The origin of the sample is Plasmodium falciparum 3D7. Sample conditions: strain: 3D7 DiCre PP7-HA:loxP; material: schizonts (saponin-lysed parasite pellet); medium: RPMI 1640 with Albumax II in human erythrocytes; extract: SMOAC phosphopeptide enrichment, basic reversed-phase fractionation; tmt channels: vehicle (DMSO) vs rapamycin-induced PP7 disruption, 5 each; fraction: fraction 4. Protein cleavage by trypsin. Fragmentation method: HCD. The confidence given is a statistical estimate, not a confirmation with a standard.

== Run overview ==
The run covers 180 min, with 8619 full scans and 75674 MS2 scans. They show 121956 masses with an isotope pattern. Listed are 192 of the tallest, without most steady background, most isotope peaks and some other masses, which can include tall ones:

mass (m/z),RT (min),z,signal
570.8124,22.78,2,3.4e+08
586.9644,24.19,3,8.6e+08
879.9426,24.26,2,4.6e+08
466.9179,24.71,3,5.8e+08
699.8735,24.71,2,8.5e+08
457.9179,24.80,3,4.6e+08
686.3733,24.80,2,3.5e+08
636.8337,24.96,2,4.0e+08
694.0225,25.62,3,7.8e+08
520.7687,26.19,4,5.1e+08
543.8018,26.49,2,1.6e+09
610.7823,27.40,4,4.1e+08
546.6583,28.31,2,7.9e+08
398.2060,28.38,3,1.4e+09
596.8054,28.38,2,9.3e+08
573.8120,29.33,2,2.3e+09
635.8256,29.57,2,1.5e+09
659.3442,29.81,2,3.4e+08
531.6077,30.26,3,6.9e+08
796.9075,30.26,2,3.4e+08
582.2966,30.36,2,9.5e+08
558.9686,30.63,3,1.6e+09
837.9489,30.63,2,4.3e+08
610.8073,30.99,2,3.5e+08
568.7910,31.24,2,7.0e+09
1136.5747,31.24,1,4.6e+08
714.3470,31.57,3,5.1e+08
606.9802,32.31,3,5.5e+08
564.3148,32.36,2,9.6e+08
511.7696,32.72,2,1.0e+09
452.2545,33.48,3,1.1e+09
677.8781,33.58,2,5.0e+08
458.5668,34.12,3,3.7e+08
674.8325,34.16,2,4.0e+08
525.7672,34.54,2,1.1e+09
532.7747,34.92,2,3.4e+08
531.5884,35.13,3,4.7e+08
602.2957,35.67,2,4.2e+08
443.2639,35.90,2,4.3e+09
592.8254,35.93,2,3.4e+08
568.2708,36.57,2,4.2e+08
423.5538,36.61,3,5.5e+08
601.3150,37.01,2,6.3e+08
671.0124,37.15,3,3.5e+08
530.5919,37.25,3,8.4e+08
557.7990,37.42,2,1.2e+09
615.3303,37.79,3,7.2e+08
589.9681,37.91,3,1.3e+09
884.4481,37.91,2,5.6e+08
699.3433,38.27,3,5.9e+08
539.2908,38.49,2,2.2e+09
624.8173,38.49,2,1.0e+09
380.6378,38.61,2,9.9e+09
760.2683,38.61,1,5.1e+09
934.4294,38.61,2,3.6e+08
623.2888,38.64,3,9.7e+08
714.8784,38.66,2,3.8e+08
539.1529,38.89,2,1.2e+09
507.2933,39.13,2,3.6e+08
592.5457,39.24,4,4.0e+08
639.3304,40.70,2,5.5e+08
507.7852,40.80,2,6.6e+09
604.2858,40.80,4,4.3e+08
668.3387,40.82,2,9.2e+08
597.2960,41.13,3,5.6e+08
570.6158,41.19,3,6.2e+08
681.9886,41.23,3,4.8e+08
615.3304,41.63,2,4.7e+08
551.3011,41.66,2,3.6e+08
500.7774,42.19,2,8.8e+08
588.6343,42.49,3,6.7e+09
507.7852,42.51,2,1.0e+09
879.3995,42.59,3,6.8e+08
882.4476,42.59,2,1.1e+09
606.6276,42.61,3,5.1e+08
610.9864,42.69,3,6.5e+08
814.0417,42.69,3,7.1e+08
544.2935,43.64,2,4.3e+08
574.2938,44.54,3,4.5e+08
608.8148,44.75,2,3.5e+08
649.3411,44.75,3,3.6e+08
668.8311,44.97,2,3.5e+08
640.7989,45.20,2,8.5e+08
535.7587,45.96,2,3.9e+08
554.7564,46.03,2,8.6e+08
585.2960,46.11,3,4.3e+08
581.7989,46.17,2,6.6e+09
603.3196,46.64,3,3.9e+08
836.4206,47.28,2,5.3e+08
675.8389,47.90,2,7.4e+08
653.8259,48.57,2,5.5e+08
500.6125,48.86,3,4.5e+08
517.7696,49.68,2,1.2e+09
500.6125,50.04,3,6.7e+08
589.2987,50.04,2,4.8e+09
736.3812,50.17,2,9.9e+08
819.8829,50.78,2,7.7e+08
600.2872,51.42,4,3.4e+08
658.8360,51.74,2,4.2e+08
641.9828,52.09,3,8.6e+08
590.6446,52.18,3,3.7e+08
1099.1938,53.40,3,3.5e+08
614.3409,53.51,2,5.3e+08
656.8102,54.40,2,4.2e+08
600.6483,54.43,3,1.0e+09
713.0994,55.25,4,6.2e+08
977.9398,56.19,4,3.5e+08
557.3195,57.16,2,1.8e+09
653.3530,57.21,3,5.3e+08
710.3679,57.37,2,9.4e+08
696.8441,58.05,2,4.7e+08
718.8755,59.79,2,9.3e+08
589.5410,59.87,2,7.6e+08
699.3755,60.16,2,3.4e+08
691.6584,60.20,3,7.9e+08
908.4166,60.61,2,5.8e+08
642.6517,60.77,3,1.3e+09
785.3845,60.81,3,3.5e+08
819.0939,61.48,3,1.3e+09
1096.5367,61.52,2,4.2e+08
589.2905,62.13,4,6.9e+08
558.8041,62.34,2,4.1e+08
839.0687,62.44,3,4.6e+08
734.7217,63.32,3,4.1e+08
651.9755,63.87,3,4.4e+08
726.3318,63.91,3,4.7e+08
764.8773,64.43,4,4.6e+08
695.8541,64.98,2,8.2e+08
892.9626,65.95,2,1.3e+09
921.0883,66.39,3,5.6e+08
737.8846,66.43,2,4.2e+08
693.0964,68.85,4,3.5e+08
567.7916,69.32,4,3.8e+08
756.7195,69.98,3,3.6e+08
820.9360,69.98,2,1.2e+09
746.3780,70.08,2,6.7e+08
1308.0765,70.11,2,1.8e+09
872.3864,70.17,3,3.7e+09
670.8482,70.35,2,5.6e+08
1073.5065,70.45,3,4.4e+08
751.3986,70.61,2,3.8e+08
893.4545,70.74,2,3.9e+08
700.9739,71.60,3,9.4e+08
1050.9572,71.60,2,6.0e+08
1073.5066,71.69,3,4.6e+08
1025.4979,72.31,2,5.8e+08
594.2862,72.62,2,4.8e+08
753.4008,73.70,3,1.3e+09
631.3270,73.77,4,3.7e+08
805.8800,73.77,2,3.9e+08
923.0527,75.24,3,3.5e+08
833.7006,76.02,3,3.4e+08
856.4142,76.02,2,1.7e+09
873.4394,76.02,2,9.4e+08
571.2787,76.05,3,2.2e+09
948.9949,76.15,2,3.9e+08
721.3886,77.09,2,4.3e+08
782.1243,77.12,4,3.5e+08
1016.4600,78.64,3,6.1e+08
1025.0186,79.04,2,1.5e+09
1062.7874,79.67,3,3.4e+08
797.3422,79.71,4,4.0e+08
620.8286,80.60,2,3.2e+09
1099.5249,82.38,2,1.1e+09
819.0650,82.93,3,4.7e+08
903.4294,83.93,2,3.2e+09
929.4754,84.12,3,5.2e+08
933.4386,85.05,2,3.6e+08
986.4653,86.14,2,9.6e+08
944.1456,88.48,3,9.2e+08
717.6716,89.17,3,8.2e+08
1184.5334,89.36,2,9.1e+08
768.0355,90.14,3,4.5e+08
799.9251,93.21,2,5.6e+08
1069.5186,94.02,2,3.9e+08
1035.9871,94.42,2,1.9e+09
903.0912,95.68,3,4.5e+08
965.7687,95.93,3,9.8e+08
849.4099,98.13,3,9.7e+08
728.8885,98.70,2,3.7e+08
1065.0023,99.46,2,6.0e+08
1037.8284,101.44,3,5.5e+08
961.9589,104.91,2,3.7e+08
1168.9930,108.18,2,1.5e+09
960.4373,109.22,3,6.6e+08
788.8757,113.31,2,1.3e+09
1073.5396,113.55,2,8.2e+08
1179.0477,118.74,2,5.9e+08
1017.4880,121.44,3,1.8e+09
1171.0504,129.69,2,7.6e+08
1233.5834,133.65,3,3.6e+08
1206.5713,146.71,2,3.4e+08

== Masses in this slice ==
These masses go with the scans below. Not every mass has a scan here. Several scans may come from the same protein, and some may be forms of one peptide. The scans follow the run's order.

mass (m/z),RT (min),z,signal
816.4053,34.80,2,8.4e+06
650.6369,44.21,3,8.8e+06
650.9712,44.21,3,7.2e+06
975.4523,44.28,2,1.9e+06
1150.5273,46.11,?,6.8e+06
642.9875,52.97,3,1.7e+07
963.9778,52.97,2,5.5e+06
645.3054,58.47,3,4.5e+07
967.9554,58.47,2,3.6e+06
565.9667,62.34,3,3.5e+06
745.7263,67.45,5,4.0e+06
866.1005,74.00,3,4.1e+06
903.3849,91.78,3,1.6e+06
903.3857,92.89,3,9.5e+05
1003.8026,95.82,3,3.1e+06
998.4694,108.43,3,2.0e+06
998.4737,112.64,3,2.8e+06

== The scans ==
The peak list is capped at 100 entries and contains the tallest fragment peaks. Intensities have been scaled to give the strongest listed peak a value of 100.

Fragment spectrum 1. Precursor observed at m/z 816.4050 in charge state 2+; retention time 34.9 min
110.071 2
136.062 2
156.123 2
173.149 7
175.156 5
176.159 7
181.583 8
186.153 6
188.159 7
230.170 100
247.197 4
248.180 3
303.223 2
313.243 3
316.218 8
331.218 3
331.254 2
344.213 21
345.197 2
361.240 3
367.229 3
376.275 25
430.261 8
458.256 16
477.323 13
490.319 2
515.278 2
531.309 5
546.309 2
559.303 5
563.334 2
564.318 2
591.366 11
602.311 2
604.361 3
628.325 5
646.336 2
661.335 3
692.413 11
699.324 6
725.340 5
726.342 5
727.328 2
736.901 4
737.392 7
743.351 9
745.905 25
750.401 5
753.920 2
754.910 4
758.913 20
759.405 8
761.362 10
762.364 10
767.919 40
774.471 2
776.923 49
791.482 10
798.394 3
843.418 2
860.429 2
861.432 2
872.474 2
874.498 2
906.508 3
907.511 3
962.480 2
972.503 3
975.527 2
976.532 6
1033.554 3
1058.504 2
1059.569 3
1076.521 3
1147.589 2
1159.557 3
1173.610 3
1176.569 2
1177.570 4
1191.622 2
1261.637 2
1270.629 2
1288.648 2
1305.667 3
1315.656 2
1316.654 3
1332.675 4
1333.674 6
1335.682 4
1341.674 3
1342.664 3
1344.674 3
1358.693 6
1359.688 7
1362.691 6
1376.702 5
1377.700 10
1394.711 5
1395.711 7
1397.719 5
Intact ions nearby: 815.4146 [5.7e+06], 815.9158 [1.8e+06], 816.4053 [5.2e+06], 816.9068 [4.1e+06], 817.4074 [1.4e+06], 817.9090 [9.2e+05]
Fragment annotation:
ion	m/z
intact tag	230.170
a1	316.218
b1	344.213
y1	376.275
a2	430.261
b2	458.256
y2	477.323
a3	531.309
b3	559.303
y3	591.366
b4-H3PO4	628.325
y4	692.413
b5-H3PO4	743.351
y5	791.482
y6	906.508
y6 13C	907.511
y7-H3PO4	975.527
Best hit: (tmt)-NNTS(ph)DVTNTK(tmt)
How sure: strong
Alternatives: (tmt)-NNTSDVT(ph)NTK(tmt) [very weak]
Too few site-determining ions to place the modification firmly.
Protein: Uncharacterized protein (PF3D7_1025900, A0A143ZYA5)

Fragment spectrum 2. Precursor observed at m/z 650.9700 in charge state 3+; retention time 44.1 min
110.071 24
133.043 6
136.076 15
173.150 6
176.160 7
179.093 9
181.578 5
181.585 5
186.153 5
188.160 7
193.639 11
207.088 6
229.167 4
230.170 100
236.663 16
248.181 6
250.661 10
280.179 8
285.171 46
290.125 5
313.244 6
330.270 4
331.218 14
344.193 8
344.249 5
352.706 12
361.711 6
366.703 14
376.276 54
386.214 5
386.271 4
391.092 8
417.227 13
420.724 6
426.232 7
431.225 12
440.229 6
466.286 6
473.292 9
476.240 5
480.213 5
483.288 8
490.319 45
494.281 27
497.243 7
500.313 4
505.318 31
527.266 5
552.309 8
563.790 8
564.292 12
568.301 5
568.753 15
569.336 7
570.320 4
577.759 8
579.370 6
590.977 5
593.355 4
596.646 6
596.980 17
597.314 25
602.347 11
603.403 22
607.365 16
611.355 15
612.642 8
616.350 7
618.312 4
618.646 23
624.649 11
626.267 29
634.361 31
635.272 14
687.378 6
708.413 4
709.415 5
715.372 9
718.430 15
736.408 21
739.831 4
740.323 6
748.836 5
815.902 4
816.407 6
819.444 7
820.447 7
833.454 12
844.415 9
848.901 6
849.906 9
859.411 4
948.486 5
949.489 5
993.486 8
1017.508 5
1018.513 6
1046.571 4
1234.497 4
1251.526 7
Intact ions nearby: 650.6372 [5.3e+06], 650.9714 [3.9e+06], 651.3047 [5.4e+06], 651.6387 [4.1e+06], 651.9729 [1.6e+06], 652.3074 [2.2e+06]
Fragment annotation:
ion	m/z
imm. H	110.071
imm. Y	136.076
intact tag	230.170
b1	331.218
y1	376.276
y4 2+	386.214
y5-H3PO4 2+	420.724
a2	466.286
b2	494.281
y2	505.318
a3	579.370
b3	607.365
y3-H2O	616.350
y3	634.361
a4	708.413
a4 13C	709.415
b4	736.408
b5-CH4SO	819.444
b5-CH4SO 13C	820.447
b6-CH4SO	948.486
b6-CH4SO 13C	949.489
Best hit: (tmt)-TYIEM(ox)ES(ph)HEEK(tmt) picked at isotope +1
How sure: very strong
Protein: Coatomer subunit delta (PF3D7_1134800, Q8II16)

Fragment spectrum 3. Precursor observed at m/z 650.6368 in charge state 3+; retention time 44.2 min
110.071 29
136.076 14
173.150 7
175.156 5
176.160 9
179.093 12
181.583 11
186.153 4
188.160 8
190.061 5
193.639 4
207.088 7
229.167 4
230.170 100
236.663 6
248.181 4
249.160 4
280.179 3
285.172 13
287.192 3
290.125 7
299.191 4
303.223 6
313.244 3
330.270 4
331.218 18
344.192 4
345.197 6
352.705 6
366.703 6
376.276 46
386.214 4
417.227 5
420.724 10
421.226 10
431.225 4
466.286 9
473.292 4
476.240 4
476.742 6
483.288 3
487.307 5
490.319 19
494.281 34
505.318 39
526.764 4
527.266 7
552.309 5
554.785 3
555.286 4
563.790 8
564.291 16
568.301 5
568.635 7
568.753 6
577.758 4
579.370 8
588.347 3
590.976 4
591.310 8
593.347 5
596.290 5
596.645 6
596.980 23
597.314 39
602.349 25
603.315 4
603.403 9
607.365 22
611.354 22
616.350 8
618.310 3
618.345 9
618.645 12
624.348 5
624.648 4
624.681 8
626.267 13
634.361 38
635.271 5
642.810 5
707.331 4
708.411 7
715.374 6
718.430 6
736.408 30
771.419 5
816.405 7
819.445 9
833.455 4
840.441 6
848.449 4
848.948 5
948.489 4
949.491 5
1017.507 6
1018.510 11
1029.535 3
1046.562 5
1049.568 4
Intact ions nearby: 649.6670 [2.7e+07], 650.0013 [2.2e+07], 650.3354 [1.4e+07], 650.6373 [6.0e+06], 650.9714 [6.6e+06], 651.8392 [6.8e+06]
Fragment annotation:
ion	m/z
imm. H	110.071
imm. Y	136.076
intact tag	230.170
a1	303.223
b1	331.218
y1	376.276
y4 2+	386.214
y5-H3PO4 2+	420.724
y5-H3PO4 2+ 13C	421.226
a2	466.286
y2-H2O	487.307
b2	494.281
y2	505.318
a3	579.370
b3	607.365
y3-H2O	616.350
y3	634.361
a4	708.411
b4	736.408
y4	771.419
b5-CH4SO	819.445
y5-H3PO4	840.441
b6-CH4SO	948.489
Best hit: (tmt)-TYIEM(ox)ES(ph)HEEK(tmt)
How sure: very strong
Protein: Coatomer subunit delta (PF3D7_1134800, Q8II16)

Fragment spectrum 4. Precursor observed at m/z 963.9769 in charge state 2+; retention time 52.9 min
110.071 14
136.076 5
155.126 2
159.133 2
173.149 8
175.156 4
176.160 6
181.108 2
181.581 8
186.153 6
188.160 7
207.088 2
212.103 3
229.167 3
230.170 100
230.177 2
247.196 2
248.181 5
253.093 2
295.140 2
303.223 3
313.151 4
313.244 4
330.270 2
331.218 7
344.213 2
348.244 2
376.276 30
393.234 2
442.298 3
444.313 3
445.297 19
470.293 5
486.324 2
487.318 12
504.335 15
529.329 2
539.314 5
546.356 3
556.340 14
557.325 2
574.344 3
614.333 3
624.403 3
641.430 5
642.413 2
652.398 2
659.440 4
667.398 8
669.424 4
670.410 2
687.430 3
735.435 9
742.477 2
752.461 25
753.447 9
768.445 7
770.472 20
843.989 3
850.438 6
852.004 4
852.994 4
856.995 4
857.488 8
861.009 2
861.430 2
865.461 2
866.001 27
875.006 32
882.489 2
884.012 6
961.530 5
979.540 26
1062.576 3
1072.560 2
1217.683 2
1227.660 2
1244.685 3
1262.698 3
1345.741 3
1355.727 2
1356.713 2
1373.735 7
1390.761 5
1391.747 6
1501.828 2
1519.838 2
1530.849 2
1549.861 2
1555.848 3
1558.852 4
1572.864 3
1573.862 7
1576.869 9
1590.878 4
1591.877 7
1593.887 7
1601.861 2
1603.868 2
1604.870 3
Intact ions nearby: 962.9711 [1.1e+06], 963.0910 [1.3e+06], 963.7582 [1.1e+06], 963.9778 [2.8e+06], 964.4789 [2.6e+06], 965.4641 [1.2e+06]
Fragment annotation:
ion	m/z
imm. Y	136.076
intact tag	230.170
internal-PNT-H2O	295.140
a1	303.223
internal-PNT	313.151
b1	331.218
y1	376.276
b2-NH3	470.293
y2-H2O	486.324
b2	487.318
y2	504.335
b3-H3PO4	556.340
y3	667.398
b4-H3PO4	669.424
y4	768.445
b5-H3PO4	850.438
y5-NH3	865.461
y5	882.489
y6-H2O	961.530
y6	979.540
y7-H3PO4	1062.576
Best hit: (tmt)-TRS(ph)LT(ph)PNTYQK(tmt)
How sure: very strong
Protein: Uncharacterized protein (PF3D7_1025900, A0A143ZYA5)

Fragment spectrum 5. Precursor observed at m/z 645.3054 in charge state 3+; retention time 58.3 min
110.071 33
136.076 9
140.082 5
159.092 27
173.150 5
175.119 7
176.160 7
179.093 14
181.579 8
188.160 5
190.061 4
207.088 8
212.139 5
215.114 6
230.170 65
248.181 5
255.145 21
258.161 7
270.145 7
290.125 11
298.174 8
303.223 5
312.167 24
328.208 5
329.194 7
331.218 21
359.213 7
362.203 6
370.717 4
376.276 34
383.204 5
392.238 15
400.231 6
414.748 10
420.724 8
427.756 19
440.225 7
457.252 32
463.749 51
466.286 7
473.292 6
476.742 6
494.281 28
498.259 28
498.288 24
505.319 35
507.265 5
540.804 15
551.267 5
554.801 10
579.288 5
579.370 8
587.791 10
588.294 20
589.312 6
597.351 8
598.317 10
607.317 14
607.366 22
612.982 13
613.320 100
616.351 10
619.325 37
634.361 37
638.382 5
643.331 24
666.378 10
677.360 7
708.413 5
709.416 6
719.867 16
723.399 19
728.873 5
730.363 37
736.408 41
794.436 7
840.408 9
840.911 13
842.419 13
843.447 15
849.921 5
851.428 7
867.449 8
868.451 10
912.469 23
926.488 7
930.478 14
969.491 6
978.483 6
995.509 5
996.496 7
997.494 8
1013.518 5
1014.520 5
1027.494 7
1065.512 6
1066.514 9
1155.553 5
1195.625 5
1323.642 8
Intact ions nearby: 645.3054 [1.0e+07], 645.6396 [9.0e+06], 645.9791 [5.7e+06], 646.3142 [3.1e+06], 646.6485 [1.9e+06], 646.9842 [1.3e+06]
Compared with scan 3, this peptide measures about 15.99 Da lighter. Recurring here: that scan's b1, b2, b3, b4, y1, y2 and y3.
Fragment annotation:
ion	m/z
imm. H	110.071
imm. Y	136.076
intact tag	230.170
a1	303.223
b1	331.218
y1	376.276
y5-H3PO4 2+	420.724
a2	466.286
b2	494.281
y2	505.319
a3	579.370
b3	607.366
y3-H2O	616.351
y3	634.361
a4	708.413
b4	736.408
b5	867.449
y6-H3PO4	969.491
b6-H2O	978.483
b6	996.496
b6 13C	997.494
b7-H3PO4	1065.512
Best hit: (tmt)-TYIEMES(ph)HEEK(tmt)
How sure: very strong
Protein: Coatomer subunit delta (PF3D7_1134800, Q8II16)

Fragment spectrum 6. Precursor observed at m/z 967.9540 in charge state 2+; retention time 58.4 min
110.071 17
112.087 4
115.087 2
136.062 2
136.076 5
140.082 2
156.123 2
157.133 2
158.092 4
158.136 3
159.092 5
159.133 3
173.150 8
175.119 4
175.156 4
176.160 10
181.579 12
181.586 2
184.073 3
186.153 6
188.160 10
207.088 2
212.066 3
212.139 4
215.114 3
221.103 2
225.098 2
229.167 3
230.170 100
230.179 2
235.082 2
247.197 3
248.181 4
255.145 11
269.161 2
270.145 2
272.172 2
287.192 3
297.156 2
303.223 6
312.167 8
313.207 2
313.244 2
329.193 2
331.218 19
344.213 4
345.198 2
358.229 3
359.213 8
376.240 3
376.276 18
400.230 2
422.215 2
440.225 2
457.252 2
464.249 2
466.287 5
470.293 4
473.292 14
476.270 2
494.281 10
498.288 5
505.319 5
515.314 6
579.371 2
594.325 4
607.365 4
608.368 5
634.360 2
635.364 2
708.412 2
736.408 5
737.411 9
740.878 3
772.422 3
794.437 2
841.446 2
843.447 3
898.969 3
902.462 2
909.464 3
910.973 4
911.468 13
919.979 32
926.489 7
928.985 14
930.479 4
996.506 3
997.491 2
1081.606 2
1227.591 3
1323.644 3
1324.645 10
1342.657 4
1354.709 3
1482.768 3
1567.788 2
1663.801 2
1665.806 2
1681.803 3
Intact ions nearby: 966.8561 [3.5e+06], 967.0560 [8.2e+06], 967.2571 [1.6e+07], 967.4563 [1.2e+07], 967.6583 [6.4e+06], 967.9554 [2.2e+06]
Fragment annotation:
ion	m/z
imm. H	110.071
imm. Y	136.076
intact tag	230.170
a1	303.223
b1	331.218
y1	376.276
a2	466.287
b2-H2O	476.270
b2	494.281
y2	505.319
a3	579.371
b3	607.365
b3 13C	608.368
y3	634.360
y3 13C	635.364
a4	708.412
b4	736.408
b4 13C	737.411
y9-H3PO4	1342.657
Best hit: (tmt)-TYIEMES(ph)HEEK(tmt) picked at isotope +1
How sure: strong
Protein: Coatomer subunit delta (PF3D7_1134800, Q8II16)

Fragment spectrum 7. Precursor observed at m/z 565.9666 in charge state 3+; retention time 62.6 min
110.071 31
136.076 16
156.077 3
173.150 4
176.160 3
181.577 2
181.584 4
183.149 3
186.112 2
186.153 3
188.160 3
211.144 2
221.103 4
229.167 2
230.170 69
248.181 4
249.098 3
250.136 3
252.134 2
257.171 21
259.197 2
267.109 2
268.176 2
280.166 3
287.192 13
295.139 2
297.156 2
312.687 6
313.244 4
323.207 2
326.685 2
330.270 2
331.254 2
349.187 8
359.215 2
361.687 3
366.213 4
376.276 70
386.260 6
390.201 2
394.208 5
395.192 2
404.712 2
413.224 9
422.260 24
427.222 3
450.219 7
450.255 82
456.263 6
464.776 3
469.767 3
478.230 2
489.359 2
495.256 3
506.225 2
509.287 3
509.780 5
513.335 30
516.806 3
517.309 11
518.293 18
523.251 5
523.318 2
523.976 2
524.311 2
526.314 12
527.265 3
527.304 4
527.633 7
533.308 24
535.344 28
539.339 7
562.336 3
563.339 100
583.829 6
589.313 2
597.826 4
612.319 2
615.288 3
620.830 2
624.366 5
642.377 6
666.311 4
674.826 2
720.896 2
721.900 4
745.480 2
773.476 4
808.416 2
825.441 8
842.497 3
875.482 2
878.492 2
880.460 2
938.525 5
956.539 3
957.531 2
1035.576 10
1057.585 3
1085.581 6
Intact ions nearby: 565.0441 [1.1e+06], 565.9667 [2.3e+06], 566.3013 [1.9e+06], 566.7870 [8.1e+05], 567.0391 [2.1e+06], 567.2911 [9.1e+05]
Fragment annotation:
ion	m/z
imm. H	110.071
imm. Y	136.076
internal-IP-CO	183.149
internal-IP	211.144
intact tag	230.170
internal-EH-H2O	249.098
y2 2+	257.171
a1	259.197
internal-EH	267.109
b1	287.192
y3-H2O 2+	312.687
y1	376.276
y5-H3PO4 2+	413.224
a2	422.260
b2	450.255
y6-H3PO4 2+	469.767
y2	513.335
y7-H3PO4 2+	518.293
precursor-H3PO4 3+	533.308
a3	535.344
b3	563.339
y3-H2O	624.366
y3	642.377
a5	745.480
b5	773.476
y5-H3PO4	825.441
b6-H3PO4	842.497
y6-H3PO4	938.525
b7-H3PO4	956.539
y7-H3PO4	1035.576
b8-H3PO4	1085.581
Best hit: (tmt)-GYIPLS(ph)NEHK(tmt)
How sure: very strong
Protein: Uncharacterized protein (PF3D7_1025900, A0A143ZYA5)

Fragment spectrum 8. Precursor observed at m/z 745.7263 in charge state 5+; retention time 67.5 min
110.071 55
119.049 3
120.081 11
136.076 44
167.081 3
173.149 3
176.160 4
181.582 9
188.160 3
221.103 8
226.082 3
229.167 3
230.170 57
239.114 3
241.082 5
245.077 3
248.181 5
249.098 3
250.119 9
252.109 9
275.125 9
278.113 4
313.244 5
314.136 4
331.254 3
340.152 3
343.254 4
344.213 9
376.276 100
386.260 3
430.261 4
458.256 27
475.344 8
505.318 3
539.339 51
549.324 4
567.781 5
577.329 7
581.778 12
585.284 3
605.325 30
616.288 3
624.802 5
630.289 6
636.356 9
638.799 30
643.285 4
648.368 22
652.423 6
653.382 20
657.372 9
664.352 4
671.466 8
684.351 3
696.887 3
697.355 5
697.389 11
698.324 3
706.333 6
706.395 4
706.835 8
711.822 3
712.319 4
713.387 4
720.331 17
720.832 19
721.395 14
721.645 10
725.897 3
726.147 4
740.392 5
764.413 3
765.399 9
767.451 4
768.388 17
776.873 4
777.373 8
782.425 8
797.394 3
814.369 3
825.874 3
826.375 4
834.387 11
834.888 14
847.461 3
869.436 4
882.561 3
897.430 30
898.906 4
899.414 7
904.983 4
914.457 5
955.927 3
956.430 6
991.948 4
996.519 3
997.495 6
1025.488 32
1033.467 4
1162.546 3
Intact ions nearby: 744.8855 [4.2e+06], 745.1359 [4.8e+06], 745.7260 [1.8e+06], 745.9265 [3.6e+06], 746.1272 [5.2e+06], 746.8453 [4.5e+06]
Fragment annotation:
ion	m/z
imm. H	110.071
imm. F	120.081
imm. Y	136.076
internal-TH-H2O	221.103
intact tag	230.170
internal-TH	239.114
internal-DE	245.077
internal-NY-CO	250.119
internal-HN	252.109
internal-HH	275.125
internal-NY	278.113
b1	344.213
y1	376.276
a2	430.261
b2	458.256
y2	539.339
a3	577.329
b7 2+	581.778
b3	605.325
b8-NH3 2+	630.289
y3-NH3	636.356
b8 2+	638.799
y3	653.382
b9-NH3 2+	711.822
b9-NH3 2+ 13C	712.319
b9 2+	720.331
b9 2+ 13C	720.832
a4	740.392
y4-H2O	764.413
y4-NH3	765.399
b4	768.388
b10 2+	776.873
y4	782.425
b11-NH3 2+	825.874
b11-NH3 2+ 13C	826.375
b11 2+	834.387
b11 2+ 13C	834.888
a5	869.436
b5	897.430
b12 2+	898.906
b12 2+ 13C	899.414
b13 2+	955.927
b13 2+ 13C	956.430
a6	997.495
b6	1025.488
b15-NH3 2+	1033.467
b7	1162.546
Best hit: (tmt)-NNFYEQHNYIDENATHHT(ph)M(ox)EEENYK(tmt)
How sure: weak
Alternatives: (tmt)-NNFYEQHNYIDENAT(ph)HHTM(ox)EEENYK(tmt) [weak]
Too few site-determining ions to place the modification firmly.
Protein: Uncharacterized protein (PF3D7_1025900, A0A143ZYA5)

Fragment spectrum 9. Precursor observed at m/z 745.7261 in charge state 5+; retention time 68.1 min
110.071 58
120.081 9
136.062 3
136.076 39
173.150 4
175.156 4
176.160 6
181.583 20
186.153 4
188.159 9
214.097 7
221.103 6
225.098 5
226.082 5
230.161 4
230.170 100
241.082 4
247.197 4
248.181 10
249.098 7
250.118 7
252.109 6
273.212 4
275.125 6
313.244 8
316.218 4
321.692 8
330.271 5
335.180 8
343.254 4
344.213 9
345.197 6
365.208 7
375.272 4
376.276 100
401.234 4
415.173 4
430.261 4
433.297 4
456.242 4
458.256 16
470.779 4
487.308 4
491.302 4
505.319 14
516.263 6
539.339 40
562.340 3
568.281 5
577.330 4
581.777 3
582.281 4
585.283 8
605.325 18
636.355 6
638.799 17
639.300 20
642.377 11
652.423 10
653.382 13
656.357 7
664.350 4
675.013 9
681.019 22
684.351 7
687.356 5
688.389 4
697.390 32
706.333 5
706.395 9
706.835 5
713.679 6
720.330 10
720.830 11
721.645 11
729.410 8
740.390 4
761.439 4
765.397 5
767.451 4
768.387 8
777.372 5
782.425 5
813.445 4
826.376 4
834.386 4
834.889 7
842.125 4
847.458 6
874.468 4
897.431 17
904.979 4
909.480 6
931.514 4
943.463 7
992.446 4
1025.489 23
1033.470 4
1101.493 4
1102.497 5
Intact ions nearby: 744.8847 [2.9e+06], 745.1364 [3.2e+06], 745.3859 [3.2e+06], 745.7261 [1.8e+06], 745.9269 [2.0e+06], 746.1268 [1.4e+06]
Fragment annotation:
ion	m/z
imm. H	110.071
imm. F	120.081
imm. Y	136.076
intact tag	230.170
internal-HN	252.109
internal-HH	275.125
a1	316.218
b1	344.213
y1	376.276
internal-HNY	415.173
a2	430.261
y5 2+	456.242
b2	458.256
y2	539.339
a3	577.330
b7 2+	581.777
b7 2+ 13C	582.281
b3	605.325
y3-NH3	636.355
b8 2+	638.799
b8 2+ 13C	639.300
y3	653.382
b9 2+	720.330
b9 2+ 13C	720.830
a4	740.390
y4-NH3	765.397
b4	768.387
y4	782.425
b11 2+	834.386
b11 2+ 13C	834.889
b5	897.431
b6	1025.489
b16-H3PO4 2+	1101.493
Best hit: (tmt)-NNFYEQHNYIDENAT(ph)HHTM(ox)EEENYK(tmt)
How sure: moderate
Alternatives: (tmt)-NNFYEQHNYIDENATHHT(ph)M(ox)EEENYK(tmt) [very weak]
Too few site-determining ions to place the modification firmly.
Protein: Uncharacterized protein (PF3D7_1025900, A0A143ZYA5)

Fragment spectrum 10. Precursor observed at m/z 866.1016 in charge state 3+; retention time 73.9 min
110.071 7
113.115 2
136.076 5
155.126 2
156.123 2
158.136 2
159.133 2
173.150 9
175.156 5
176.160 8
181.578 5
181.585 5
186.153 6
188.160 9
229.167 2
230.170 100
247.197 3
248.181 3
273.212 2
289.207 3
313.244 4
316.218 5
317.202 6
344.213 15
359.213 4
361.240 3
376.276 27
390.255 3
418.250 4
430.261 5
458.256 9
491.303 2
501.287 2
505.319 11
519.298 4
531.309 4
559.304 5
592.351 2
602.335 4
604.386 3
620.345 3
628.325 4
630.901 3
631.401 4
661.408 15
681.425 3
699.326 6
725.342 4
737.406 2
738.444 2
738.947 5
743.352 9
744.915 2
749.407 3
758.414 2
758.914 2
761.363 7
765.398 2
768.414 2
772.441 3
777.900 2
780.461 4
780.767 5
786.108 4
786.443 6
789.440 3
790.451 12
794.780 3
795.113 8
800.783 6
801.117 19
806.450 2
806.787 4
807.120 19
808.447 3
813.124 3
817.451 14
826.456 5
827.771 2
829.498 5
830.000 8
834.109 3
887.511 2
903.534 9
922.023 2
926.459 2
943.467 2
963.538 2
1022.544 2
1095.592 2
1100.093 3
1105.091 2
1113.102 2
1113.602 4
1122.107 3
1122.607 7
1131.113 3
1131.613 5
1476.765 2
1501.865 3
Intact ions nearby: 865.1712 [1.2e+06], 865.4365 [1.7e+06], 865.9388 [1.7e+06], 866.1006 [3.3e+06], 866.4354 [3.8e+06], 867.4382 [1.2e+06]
Against scan 1, the neutral mass is about 964.49 Da heavier. Recurring here: scan 1's b1, b2, b3 and y1.
Fragment annotation:
ion	m/z
intact tag	230.170
a1	316.218
b1	344.213
y1	376.276
a2	430.261
b2	458.256
y2	505.319
a3	531.309
b3	559.304
y3	604.386
b4-H3PO4	628.325
y7 2+	630.901
y7 2+ 13C	631.401
y4	661.408
y8 2+	681.425
y9 2+	738.444
b5-H3PO4	743.352
y5-H2O	772.441
y5	790.451
y11-H3PO4 2+	829.498
y11-H3PO4 2+ 13C	830.000
y6	903.534
Best hit: (tmt)-NNTS(ph)DVT(ph)NTK(tmt)IEGVEK(tmt)
How sure: moderate
Alternatives: (tmt)-NNTS(ph)DVTNT(ph)K(tmt)IEGVEK(tmt) [very weak]; (tmt)-NNTSDVT(ph)NT(ph)K(tmt)IEGVEK(tmt) [very weak]
Too few site-determining ions to place the modification firmly.
Protein: Uncharacterized protein (PF3D7_1025900, A0A143ZYA5)

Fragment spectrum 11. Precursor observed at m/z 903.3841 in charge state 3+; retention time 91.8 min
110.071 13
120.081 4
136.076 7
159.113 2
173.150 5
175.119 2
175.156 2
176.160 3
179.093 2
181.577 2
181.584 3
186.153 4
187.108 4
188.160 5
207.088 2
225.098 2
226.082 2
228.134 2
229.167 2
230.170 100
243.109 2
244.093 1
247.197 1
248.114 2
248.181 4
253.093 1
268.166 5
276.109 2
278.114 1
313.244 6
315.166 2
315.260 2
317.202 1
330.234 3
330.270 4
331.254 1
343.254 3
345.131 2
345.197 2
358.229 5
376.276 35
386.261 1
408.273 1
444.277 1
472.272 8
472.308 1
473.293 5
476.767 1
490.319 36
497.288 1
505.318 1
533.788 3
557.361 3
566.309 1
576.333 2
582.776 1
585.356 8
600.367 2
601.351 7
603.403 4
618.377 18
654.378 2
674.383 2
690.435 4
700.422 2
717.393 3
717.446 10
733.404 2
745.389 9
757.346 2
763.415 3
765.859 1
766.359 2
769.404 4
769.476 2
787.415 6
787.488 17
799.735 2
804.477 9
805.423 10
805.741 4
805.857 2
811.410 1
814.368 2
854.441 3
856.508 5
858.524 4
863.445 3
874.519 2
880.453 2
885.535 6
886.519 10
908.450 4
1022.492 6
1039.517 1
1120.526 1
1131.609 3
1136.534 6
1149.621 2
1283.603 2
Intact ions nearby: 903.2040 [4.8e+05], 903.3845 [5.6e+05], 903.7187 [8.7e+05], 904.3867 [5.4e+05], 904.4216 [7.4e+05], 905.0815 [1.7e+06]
Fragment annotation:
ion	m/z
imm. H	110.071
imm. F	120.081
imm. Y	136.076
intact tag	230.170
internal-SIN	315.166
a1	330.234
b1	358.229
y1	376.276
a2	444.277
b2	472.272
y2-H2O	472.308
y2-NH3	473.293
y2	490.319
y7-H3PO4 2+	497.288
a3	557.361
b3	585.356
y3	603.403
y4	690.435
a4	717.393
b4	745.389
y5-H2O	769.476
y5	787.488
y6-H3PO4	856.508
a5	880.453
b5	908.450
b6	1022.492
b7	1136.534
b8	1283.603
Best hit: (tmt)-QNLC(cam)YNNFS(ph)S(ph)HS(ph)PSINK(tmt)
How sure: very strong
Protein: Uncharacterized protein (PF3D7_1025900, A0A143ZYA5)

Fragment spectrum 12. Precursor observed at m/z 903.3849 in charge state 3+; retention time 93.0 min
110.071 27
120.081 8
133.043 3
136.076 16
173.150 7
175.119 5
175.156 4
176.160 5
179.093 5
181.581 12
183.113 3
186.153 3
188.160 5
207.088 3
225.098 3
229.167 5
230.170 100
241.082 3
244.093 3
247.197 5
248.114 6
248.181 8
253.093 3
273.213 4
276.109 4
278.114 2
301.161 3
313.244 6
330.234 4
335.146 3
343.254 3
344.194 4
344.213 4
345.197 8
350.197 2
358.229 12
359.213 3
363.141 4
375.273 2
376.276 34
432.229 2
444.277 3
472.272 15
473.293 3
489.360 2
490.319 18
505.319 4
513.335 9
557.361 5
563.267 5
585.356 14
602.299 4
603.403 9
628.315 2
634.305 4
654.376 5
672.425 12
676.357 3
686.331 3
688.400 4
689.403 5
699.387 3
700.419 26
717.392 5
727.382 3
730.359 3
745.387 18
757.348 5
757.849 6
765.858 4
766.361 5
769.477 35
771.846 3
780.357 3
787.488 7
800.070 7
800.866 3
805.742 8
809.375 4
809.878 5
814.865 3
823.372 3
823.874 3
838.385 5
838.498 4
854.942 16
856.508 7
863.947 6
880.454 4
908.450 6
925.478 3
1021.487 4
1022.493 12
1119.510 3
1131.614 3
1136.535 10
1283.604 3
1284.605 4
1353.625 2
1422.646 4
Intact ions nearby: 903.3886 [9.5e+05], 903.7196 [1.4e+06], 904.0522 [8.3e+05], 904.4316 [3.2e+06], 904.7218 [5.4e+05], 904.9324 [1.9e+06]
Same precursor as scan 11. The peaks in common include that scan's b5, b6, b7, b8, y1, y2, y3 and y5.
Fragment annotation:
ion	m/z
imm. H	110.071
imm. F	120.081
imm. C(cam)	133.043
imm. Y	136.076
intact tag	230.170
a1	330.234
b1	358.229
y1	376.276
a2	444.277
b2	472.272
y2-NH3	473.293
y2	490.319
a3	557.361
b3	585.356
y3	603.403
y4-H2O	672.425
a4	717.392
b4-H2O	727.382
b4	745.387
y5-H2O	769.477
y5	787.488
y6-H3PO4	856.508
a5	880.454
b5	908.450
b6	1022.493
b7-NH3	1119.510
b7	1136.535
b8	1283.604
b8 13C	1284.605
Best hit: (tmt)-QNLC(cam)YNNFS(ph)S(ph)HS(ph)PSINK(tmt)
How sure: moderate
Alternatives: (tmt)-QNLC(cam)YNNFS(ph)S(ph)HSPS(ph)INK(tmt) [very weak]
Too few site-determining ions to place the modification firmly.
Protein: Uncharacterized protein (PF3D7_1025900, A0A143ZYA5)

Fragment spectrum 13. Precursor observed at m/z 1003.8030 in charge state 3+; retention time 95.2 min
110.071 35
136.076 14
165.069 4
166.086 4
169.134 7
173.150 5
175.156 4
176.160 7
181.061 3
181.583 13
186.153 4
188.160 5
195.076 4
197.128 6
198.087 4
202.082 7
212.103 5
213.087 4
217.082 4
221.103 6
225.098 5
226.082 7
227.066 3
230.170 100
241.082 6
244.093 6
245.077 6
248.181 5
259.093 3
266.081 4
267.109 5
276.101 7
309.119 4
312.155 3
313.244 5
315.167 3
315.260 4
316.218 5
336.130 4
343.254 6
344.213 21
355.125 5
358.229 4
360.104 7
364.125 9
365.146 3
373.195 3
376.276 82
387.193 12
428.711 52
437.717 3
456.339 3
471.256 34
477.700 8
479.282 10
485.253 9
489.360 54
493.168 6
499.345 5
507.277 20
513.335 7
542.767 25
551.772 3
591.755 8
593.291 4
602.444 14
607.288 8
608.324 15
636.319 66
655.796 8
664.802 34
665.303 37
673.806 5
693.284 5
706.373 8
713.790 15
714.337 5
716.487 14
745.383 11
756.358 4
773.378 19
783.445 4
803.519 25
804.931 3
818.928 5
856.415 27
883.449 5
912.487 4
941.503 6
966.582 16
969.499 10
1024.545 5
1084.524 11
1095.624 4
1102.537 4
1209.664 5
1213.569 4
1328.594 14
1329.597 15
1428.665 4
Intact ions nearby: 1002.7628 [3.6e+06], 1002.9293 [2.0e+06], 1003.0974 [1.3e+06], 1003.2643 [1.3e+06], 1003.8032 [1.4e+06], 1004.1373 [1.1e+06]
Fragment annotation:
ion	m/z
imm. H	110.071
imm. Y	136.076
internal-SN	202.082
internal-DE-CO	217.082
internal-NE-H2O	226.082
internal-DE-H2O	227.066
intact tag	230.170
internal-NE	244.093
internal-DE	245.077
internal-EH	267.109
internal-M(ox)Q	276.101
internal-SNI	315.167
a1	316.218
b1	344.213
internal-DED	360.104
internal-YSN	365.146
y1	376.276
b4 2+	387.193
b5-H3PO4 2+	428.711
b5 2+	477.700
a2	479.282
b6-H3PO4 2+	485.253
y2	489.360
b2	507.277
b7-H3PO4 2+	542.767
b7 2+	591.755
y3	602.444
b8-H3PO4 2+	607.288
a3	608.324
b3	636.319
b9-H3PO4 2+	664.802
b9-H3PO4 2+ 13C	665.303
b9 2+	713.790
b10-H3PO4 2+	714.337
y4	716.487
a4	745.383
b4-NH3	756.358
b4	773.378
y5	803.519
b5-H3PO4	856.415
y6	966.582
b6-H3PO4	969.499
b7-H3PO4	1084.524
y7	1095.624
y8	1209.664
b8-H3PO4	1213.569
b9-H3PO4	1328.594
b9-H3PO4 13C	1329.597
Best hit: (tmt)-NYEHT(ph)IDEDVM(ox)QNEYSNIIK(tmt)
How sure: very strong
Protein: Uncharacterized protein (PF3D7_1025900, A0A143ZYA5)

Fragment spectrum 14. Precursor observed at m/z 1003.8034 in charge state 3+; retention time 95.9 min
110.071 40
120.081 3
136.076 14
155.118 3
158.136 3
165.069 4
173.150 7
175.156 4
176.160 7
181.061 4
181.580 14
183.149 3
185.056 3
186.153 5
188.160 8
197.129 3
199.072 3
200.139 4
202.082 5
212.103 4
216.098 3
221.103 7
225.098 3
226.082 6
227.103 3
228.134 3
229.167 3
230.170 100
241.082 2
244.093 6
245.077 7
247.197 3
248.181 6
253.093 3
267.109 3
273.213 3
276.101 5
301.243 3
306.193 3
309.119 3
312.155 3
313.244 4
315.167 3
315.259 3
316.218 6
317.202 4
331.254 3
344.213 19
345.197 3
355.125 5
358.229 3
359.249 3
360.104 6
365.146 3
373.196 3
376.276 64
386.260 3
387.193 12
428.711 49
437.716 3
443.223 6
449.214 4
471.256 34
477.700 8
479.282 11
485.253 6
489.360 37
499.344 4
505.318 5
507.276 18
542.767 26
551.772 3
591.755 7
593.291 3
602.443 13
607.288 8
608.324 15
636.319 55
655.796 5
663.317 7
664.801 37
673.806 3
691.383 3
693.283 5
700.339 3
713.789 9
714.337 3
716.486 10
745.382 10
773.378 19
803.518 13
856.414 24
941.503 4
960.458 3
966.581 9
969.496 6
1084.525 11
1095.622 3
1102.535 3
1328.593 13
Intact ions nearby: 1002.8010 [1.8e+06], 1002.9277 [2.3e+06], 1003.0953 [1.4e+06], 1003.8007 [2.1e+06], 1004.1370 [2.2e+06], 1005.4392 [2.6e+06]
Same precursor as scan 13. Shared peaks include scan 13's b9 2+, y1, y2, y3, y4, y5, y6 and y7.
Fragment annotation:
ion	m/z
imm. H	110.071
imm. Y	136.076
internal-NI-CO	200.139
internal-SN	202.082
internal-NE-CO	216.098
internal-NE-H2O	226.082
internal-NI	228.134
intact tag	230.170
internal-NE	244.093
internal-DE	245.077
internal-EH	267.109
internal-M(ox)Q	276.101
internal-SNI	315.167
a1	316.218
b1	344.213
y1-NH3	359.249
internal-DED	360.104
internal-YSN	365.146
y1	376.276
b4 2+	387.193
b5-H3PO4 2+	428.711
b5 2+	477.700
a2	479.282
b6-H3PO4 2+	485.253
y2	489.360
b2	507.276
b7-H3PO4 2+	542.767
b7 2+	591.755
y3	602.443
b8-H3PO4 2+	607.288
a3	608.324
b3	636.319
b9-H3PO4 2+	664.801
b9 2+	713.789
b10-H3PO4 2+	714.337
y4	716.486
a4	745.382
b4	773.378
y5	803.518
b5-H3PO4	856.414
y6	966.581
b6-H3PO4	969.496
b7-H3PO4	1084.525
y7	1095.622
b9-H3PO4	1328.593
Best hit: (tmt)-NYEHT(ph)IDEDVM(ox)QNEYSNIIK(tmt)
How sure: very strong
Protein: Uncharacterized protein (PF3D7_1025900, A0A143ZYA5)

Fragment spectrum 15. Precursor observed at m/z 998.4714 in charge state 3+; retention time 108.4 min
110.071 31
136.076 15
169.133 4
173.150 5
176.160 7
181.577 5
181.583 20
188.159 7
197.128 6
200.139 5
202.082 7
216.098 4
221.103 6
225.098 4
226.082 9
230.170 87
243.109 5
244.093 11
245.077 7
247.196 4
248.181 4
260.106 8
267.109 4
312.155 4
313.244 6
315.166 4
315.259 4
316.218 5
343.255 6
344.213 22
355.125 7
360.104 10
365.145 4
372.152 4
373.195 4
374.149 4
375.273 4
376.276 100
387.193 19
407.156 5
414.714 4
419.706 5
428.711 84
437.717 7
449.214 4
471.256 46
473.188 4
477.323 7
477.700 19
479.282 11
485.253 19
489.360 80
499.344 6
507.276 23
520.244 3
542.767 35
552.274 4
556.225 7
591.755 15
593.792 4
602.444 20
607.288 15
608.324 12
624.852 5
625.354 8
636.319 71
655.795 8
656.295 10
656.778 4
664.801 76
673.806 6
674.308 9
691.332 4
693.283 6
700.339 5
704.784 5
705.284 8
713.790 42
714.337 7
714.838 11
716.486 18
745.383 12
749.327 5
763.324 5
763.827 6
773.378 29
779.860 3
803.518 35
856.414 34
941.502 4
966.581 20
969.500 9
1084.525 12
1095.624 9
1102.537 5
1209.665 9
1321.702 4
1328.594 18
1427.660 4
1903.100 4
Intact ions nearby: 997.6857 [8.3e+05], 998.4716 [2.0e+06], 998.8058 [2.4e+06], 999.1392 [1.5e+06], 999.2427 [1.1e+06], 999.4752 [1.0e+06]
Relative to scan 13, the neutral mass is about 15.99 Da lighter. The peaks in common include scan 13's y1, y2, y3, y4, y5, y6, y7 and y8.
Fragment annotation:
ion	m/z
imm. H	110.071
imm. Y	136.076
internal-SN	202.082
internal-NE-CO	216.098
internal-NE-H2O	226.082
intact tag	230.170
internal-QN	243.109
internal-NE	244.093
internal-DE	245.077
internal-MQ	260.106
internal-EH	267.109
internal-SNI	315.166
a1	316.218
b1	344.213
internal-DED	360.104
internal-YSN	365.145
internal-QNE	372.152
internal-MQN	374.149
y1	376.276
b4 2+	387.193
internal-NEY	407.156
b5-H3PO4 2+	428.711
internal-IDED	473.188
b5 2+	477.700
a2	479.282
b6-H3PO4 2+	485.253
y2	489.360
b2	507.276
b7-H3PO4 2+	542.767
b7 2+	591.755
y3	602.444
b8-H3PO4 2+	607.288
a3	608.324
b3	636.319
b9-H3PO4 2+	664.801
b9-H2O 2+	704.784
b9-NH3 2+	705.284
b9 2+	713.790
b10-H3PO4 2+	714.337
b10-H3PO4 2+ 13C	714.838
y4	716.486
a4	745.383
b10 2+	763.324
b10 2+ 13C	763.827
b4	773.378
b11-H3PO4 2+	779.860
y5	803.518
b5-H3PO4	856.414
y6	966.581
b6-H3PO4	969.500
b7-H3PO4	1084.525
y7	1095.624
y8	1209.665
b9-H3PO4	1328.594
b10-H3PO4	1427.660
Best hit: (tmt)-NYEHT(ph)IDEDVMQNEYSNIIK(tmt)
How sure: very strong
Protein: Uncharacterized protein (PF3D7_1025900, A0A143ZYA5)

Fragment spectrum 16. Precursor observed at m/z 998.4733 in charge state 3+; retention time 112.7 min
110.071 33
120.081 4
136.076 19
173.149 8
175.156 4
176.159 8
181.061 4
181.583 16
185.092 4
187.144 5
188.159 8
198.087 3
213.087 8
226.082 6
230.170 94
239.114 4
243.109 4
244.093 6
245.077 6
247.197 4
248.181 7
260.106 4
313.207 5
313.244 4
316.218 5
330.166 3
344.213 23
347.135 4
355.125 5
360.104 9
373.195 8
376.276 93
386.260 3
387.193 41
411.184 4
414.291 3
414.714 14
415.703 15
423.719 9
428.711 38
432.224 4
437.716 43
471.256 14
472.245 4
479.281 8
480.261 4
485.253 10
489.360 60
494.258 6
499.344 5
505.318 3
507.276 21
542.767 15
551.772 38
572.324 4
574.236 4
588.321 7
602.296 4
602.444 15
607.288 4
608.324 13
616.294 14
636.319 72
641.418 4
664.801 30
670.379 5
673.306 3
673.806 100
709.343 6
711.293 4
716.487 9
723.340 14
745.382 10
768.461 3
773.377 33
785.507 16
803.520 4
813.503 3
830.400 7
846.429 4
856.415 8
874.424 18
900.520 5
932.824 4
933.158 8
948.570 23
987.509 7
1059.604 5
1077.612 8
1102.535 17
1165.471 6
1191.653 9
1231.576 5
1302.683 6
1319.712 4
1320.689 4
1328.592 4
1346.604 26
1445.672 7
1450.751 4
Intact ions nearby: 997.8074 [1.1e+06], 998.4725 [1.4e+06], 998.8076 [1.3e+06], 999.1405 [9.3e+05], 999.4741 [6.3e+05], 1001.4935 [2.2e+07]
The same precursor as scan 15, but 4 min later. A modification may sit on another residue here, which would move the fragments between the two sites. The peaks in common include scan 15's b2, b3, b4, b4 2+, y1, y2, y3 and y4.
Fragment annotation:
ion	m/z
imm. H	110.071
imm. Y	136.076
internal-NE-H2O	226.082
intact tag	230.170
internal-HT	239.114
internal-QN	243.109
internal-NE	244.093
internal-DE	245.077
internal-MQ	260.106
a1	316.218
internal-TID	330.166
b1	344.213
internal-DED	360.104
y1	376.276
b4 2+	387.193
b5-H2O 2+	428.711
b5 2+	437.716
a2	479.281
b6-H2O 2+	485.253
y2	489.360
b6 2+	494.258
b2	507.276
b7-H2O 2+	542.767
b7 2+	551.772
y3	602.444
b8-H2O 2+	607.288
a3	608.324
b8 2+	616.294
b3	636.319
b9-H2O 2+	664.801
b9 2+	673.806
y9 2+	709.343
y4	716.487
b10 2+	723.340
a4	745.382
b4	773.377
y5-H3PO4	785.507
a5	846.429
b5-H2O	856.415
b5	874.424
y6-H3PO4	948.570
b6	987.509
y7-H3PO4	1077.612
b7	1102.535
y8-H3PO4	1191.653
b8	1231.576
y9-H3PO4	1319.712
b9-H2O	1328.592
b9	1346.604
b10	1445.672
y10-H3PO4	1450.751
Best hit: (tmt)-NYEHTIDEDVMQNEYS(ph)NIIK(tmt)
How sure: very strong
Protein: Uncharacterized protein (PF3D7_1025900, A0A143ZYA5)

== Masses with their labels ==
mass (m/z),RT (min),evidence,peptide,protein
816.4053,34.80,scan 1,(tmt)-NNTS(ph)DVTNTK(tmt) (site uncertain),Uncharacterized protein (A0A143ZYA5)
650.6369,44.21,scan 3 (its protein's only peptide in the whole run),(tmt)-TYIEM(ox)ES(ph)HEEK(tmt),Coatomer subunit delta (Q8II16) (rests on one peptide)
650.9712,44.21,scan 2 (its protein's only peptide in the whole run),(tmt)-TYIEM(ox)ES(ph)HEEK(tmt) picked at isotope +1,Coatomer subunit delta (Q8II16) (rests on one peptide)
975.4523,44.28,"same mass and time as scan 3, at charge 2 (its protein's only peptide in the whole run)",(tmt)-TYIEM(ox)ES(ph)HEEK(tmt),Coatomer subunit delta (Q8II16) (rests on one peptide)
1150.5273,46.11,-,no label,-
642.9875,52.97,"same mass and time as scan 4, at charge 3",(tmt)-TRS(ph)LT(ph)PNTYQK(tmt),Uncharacterized protein (A0A143ZYA5)
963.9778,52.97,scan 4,(tmt)-TRS(ph)LT(ph)PNTYQK(tmt),Uncharacterized protein (A0A143ZYA5)
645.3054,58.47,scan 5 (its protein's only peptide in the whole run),(tmt)-TYIEMES(ph)HEEK(tmt),Coatomer subunit delta (Q8II16) (rests on one peptide)
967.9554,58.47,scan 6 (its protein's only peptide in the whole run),(tmt)-TYIEMES(ph)HEEK(tmt) picked at isotope +1,Coatomer subunit delta (Q8II16) (rests on one peptide)
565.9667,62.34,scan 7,(tmt)-GYIPLS(ph)NEHK(tmt),Uncharacterized protein (A0A143ZYA5)
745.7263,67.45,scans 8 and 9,(tmt)-NNFYEQHNYIDENAT(ph)HHTM(ox)EEENYK(tmt) (site uncertain),Uncharacterized protein (A0A143ZYA5)
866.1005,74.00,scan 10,(tmt)-NNTS(ph)DVT(ph)NTK(tmt)IEGVEK(tmt) (site uncertain),Uncharacterized protein (A0A143ZYA5)
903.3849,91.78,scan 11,(tmt)-QNLC(cam)YNNFS(ph)S(ph)HS(ph)PSINK(tmt),Uncharacterized protein (A0A143ZYA5)
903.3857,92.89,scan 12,(tmt)-QNLC(cam)YNNFS(ph)S(ph)HS(ph)PSINK(tmt) (site uncertain),Uncharacterized protein (A0A143ZYA5)
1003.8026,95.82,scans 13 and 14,(tmt)-NYEHT(ph)IDEDVM(ox)QNEYSNIIK(tmt),Uncharacterized protein (A0A143ZYA5)
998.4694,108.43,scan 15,(tmt)-NYEHT(ph)IDEDVMQNEYSNIIK(tmt),Uncharacterized protein (A0A143ZYA5)
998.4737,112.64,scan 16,(tmt)-NYEHTIDEDVMQNEYS(ph)NIIK(tmt),Uncharacterized protein (A0A143ZYA5)

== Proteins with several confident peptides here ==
- Scans 1, 4, 7, 8, 9, 10, 11, 12, 13, 14, 15 and 16: 7 peptides of Uncharacterized protein (PF3D7_1025900, A0A143ZYA5). These scans cover residues 63-79, 88-112, 119-138, 304-313, 574-584 and 1057-1072 of its 1331 residues.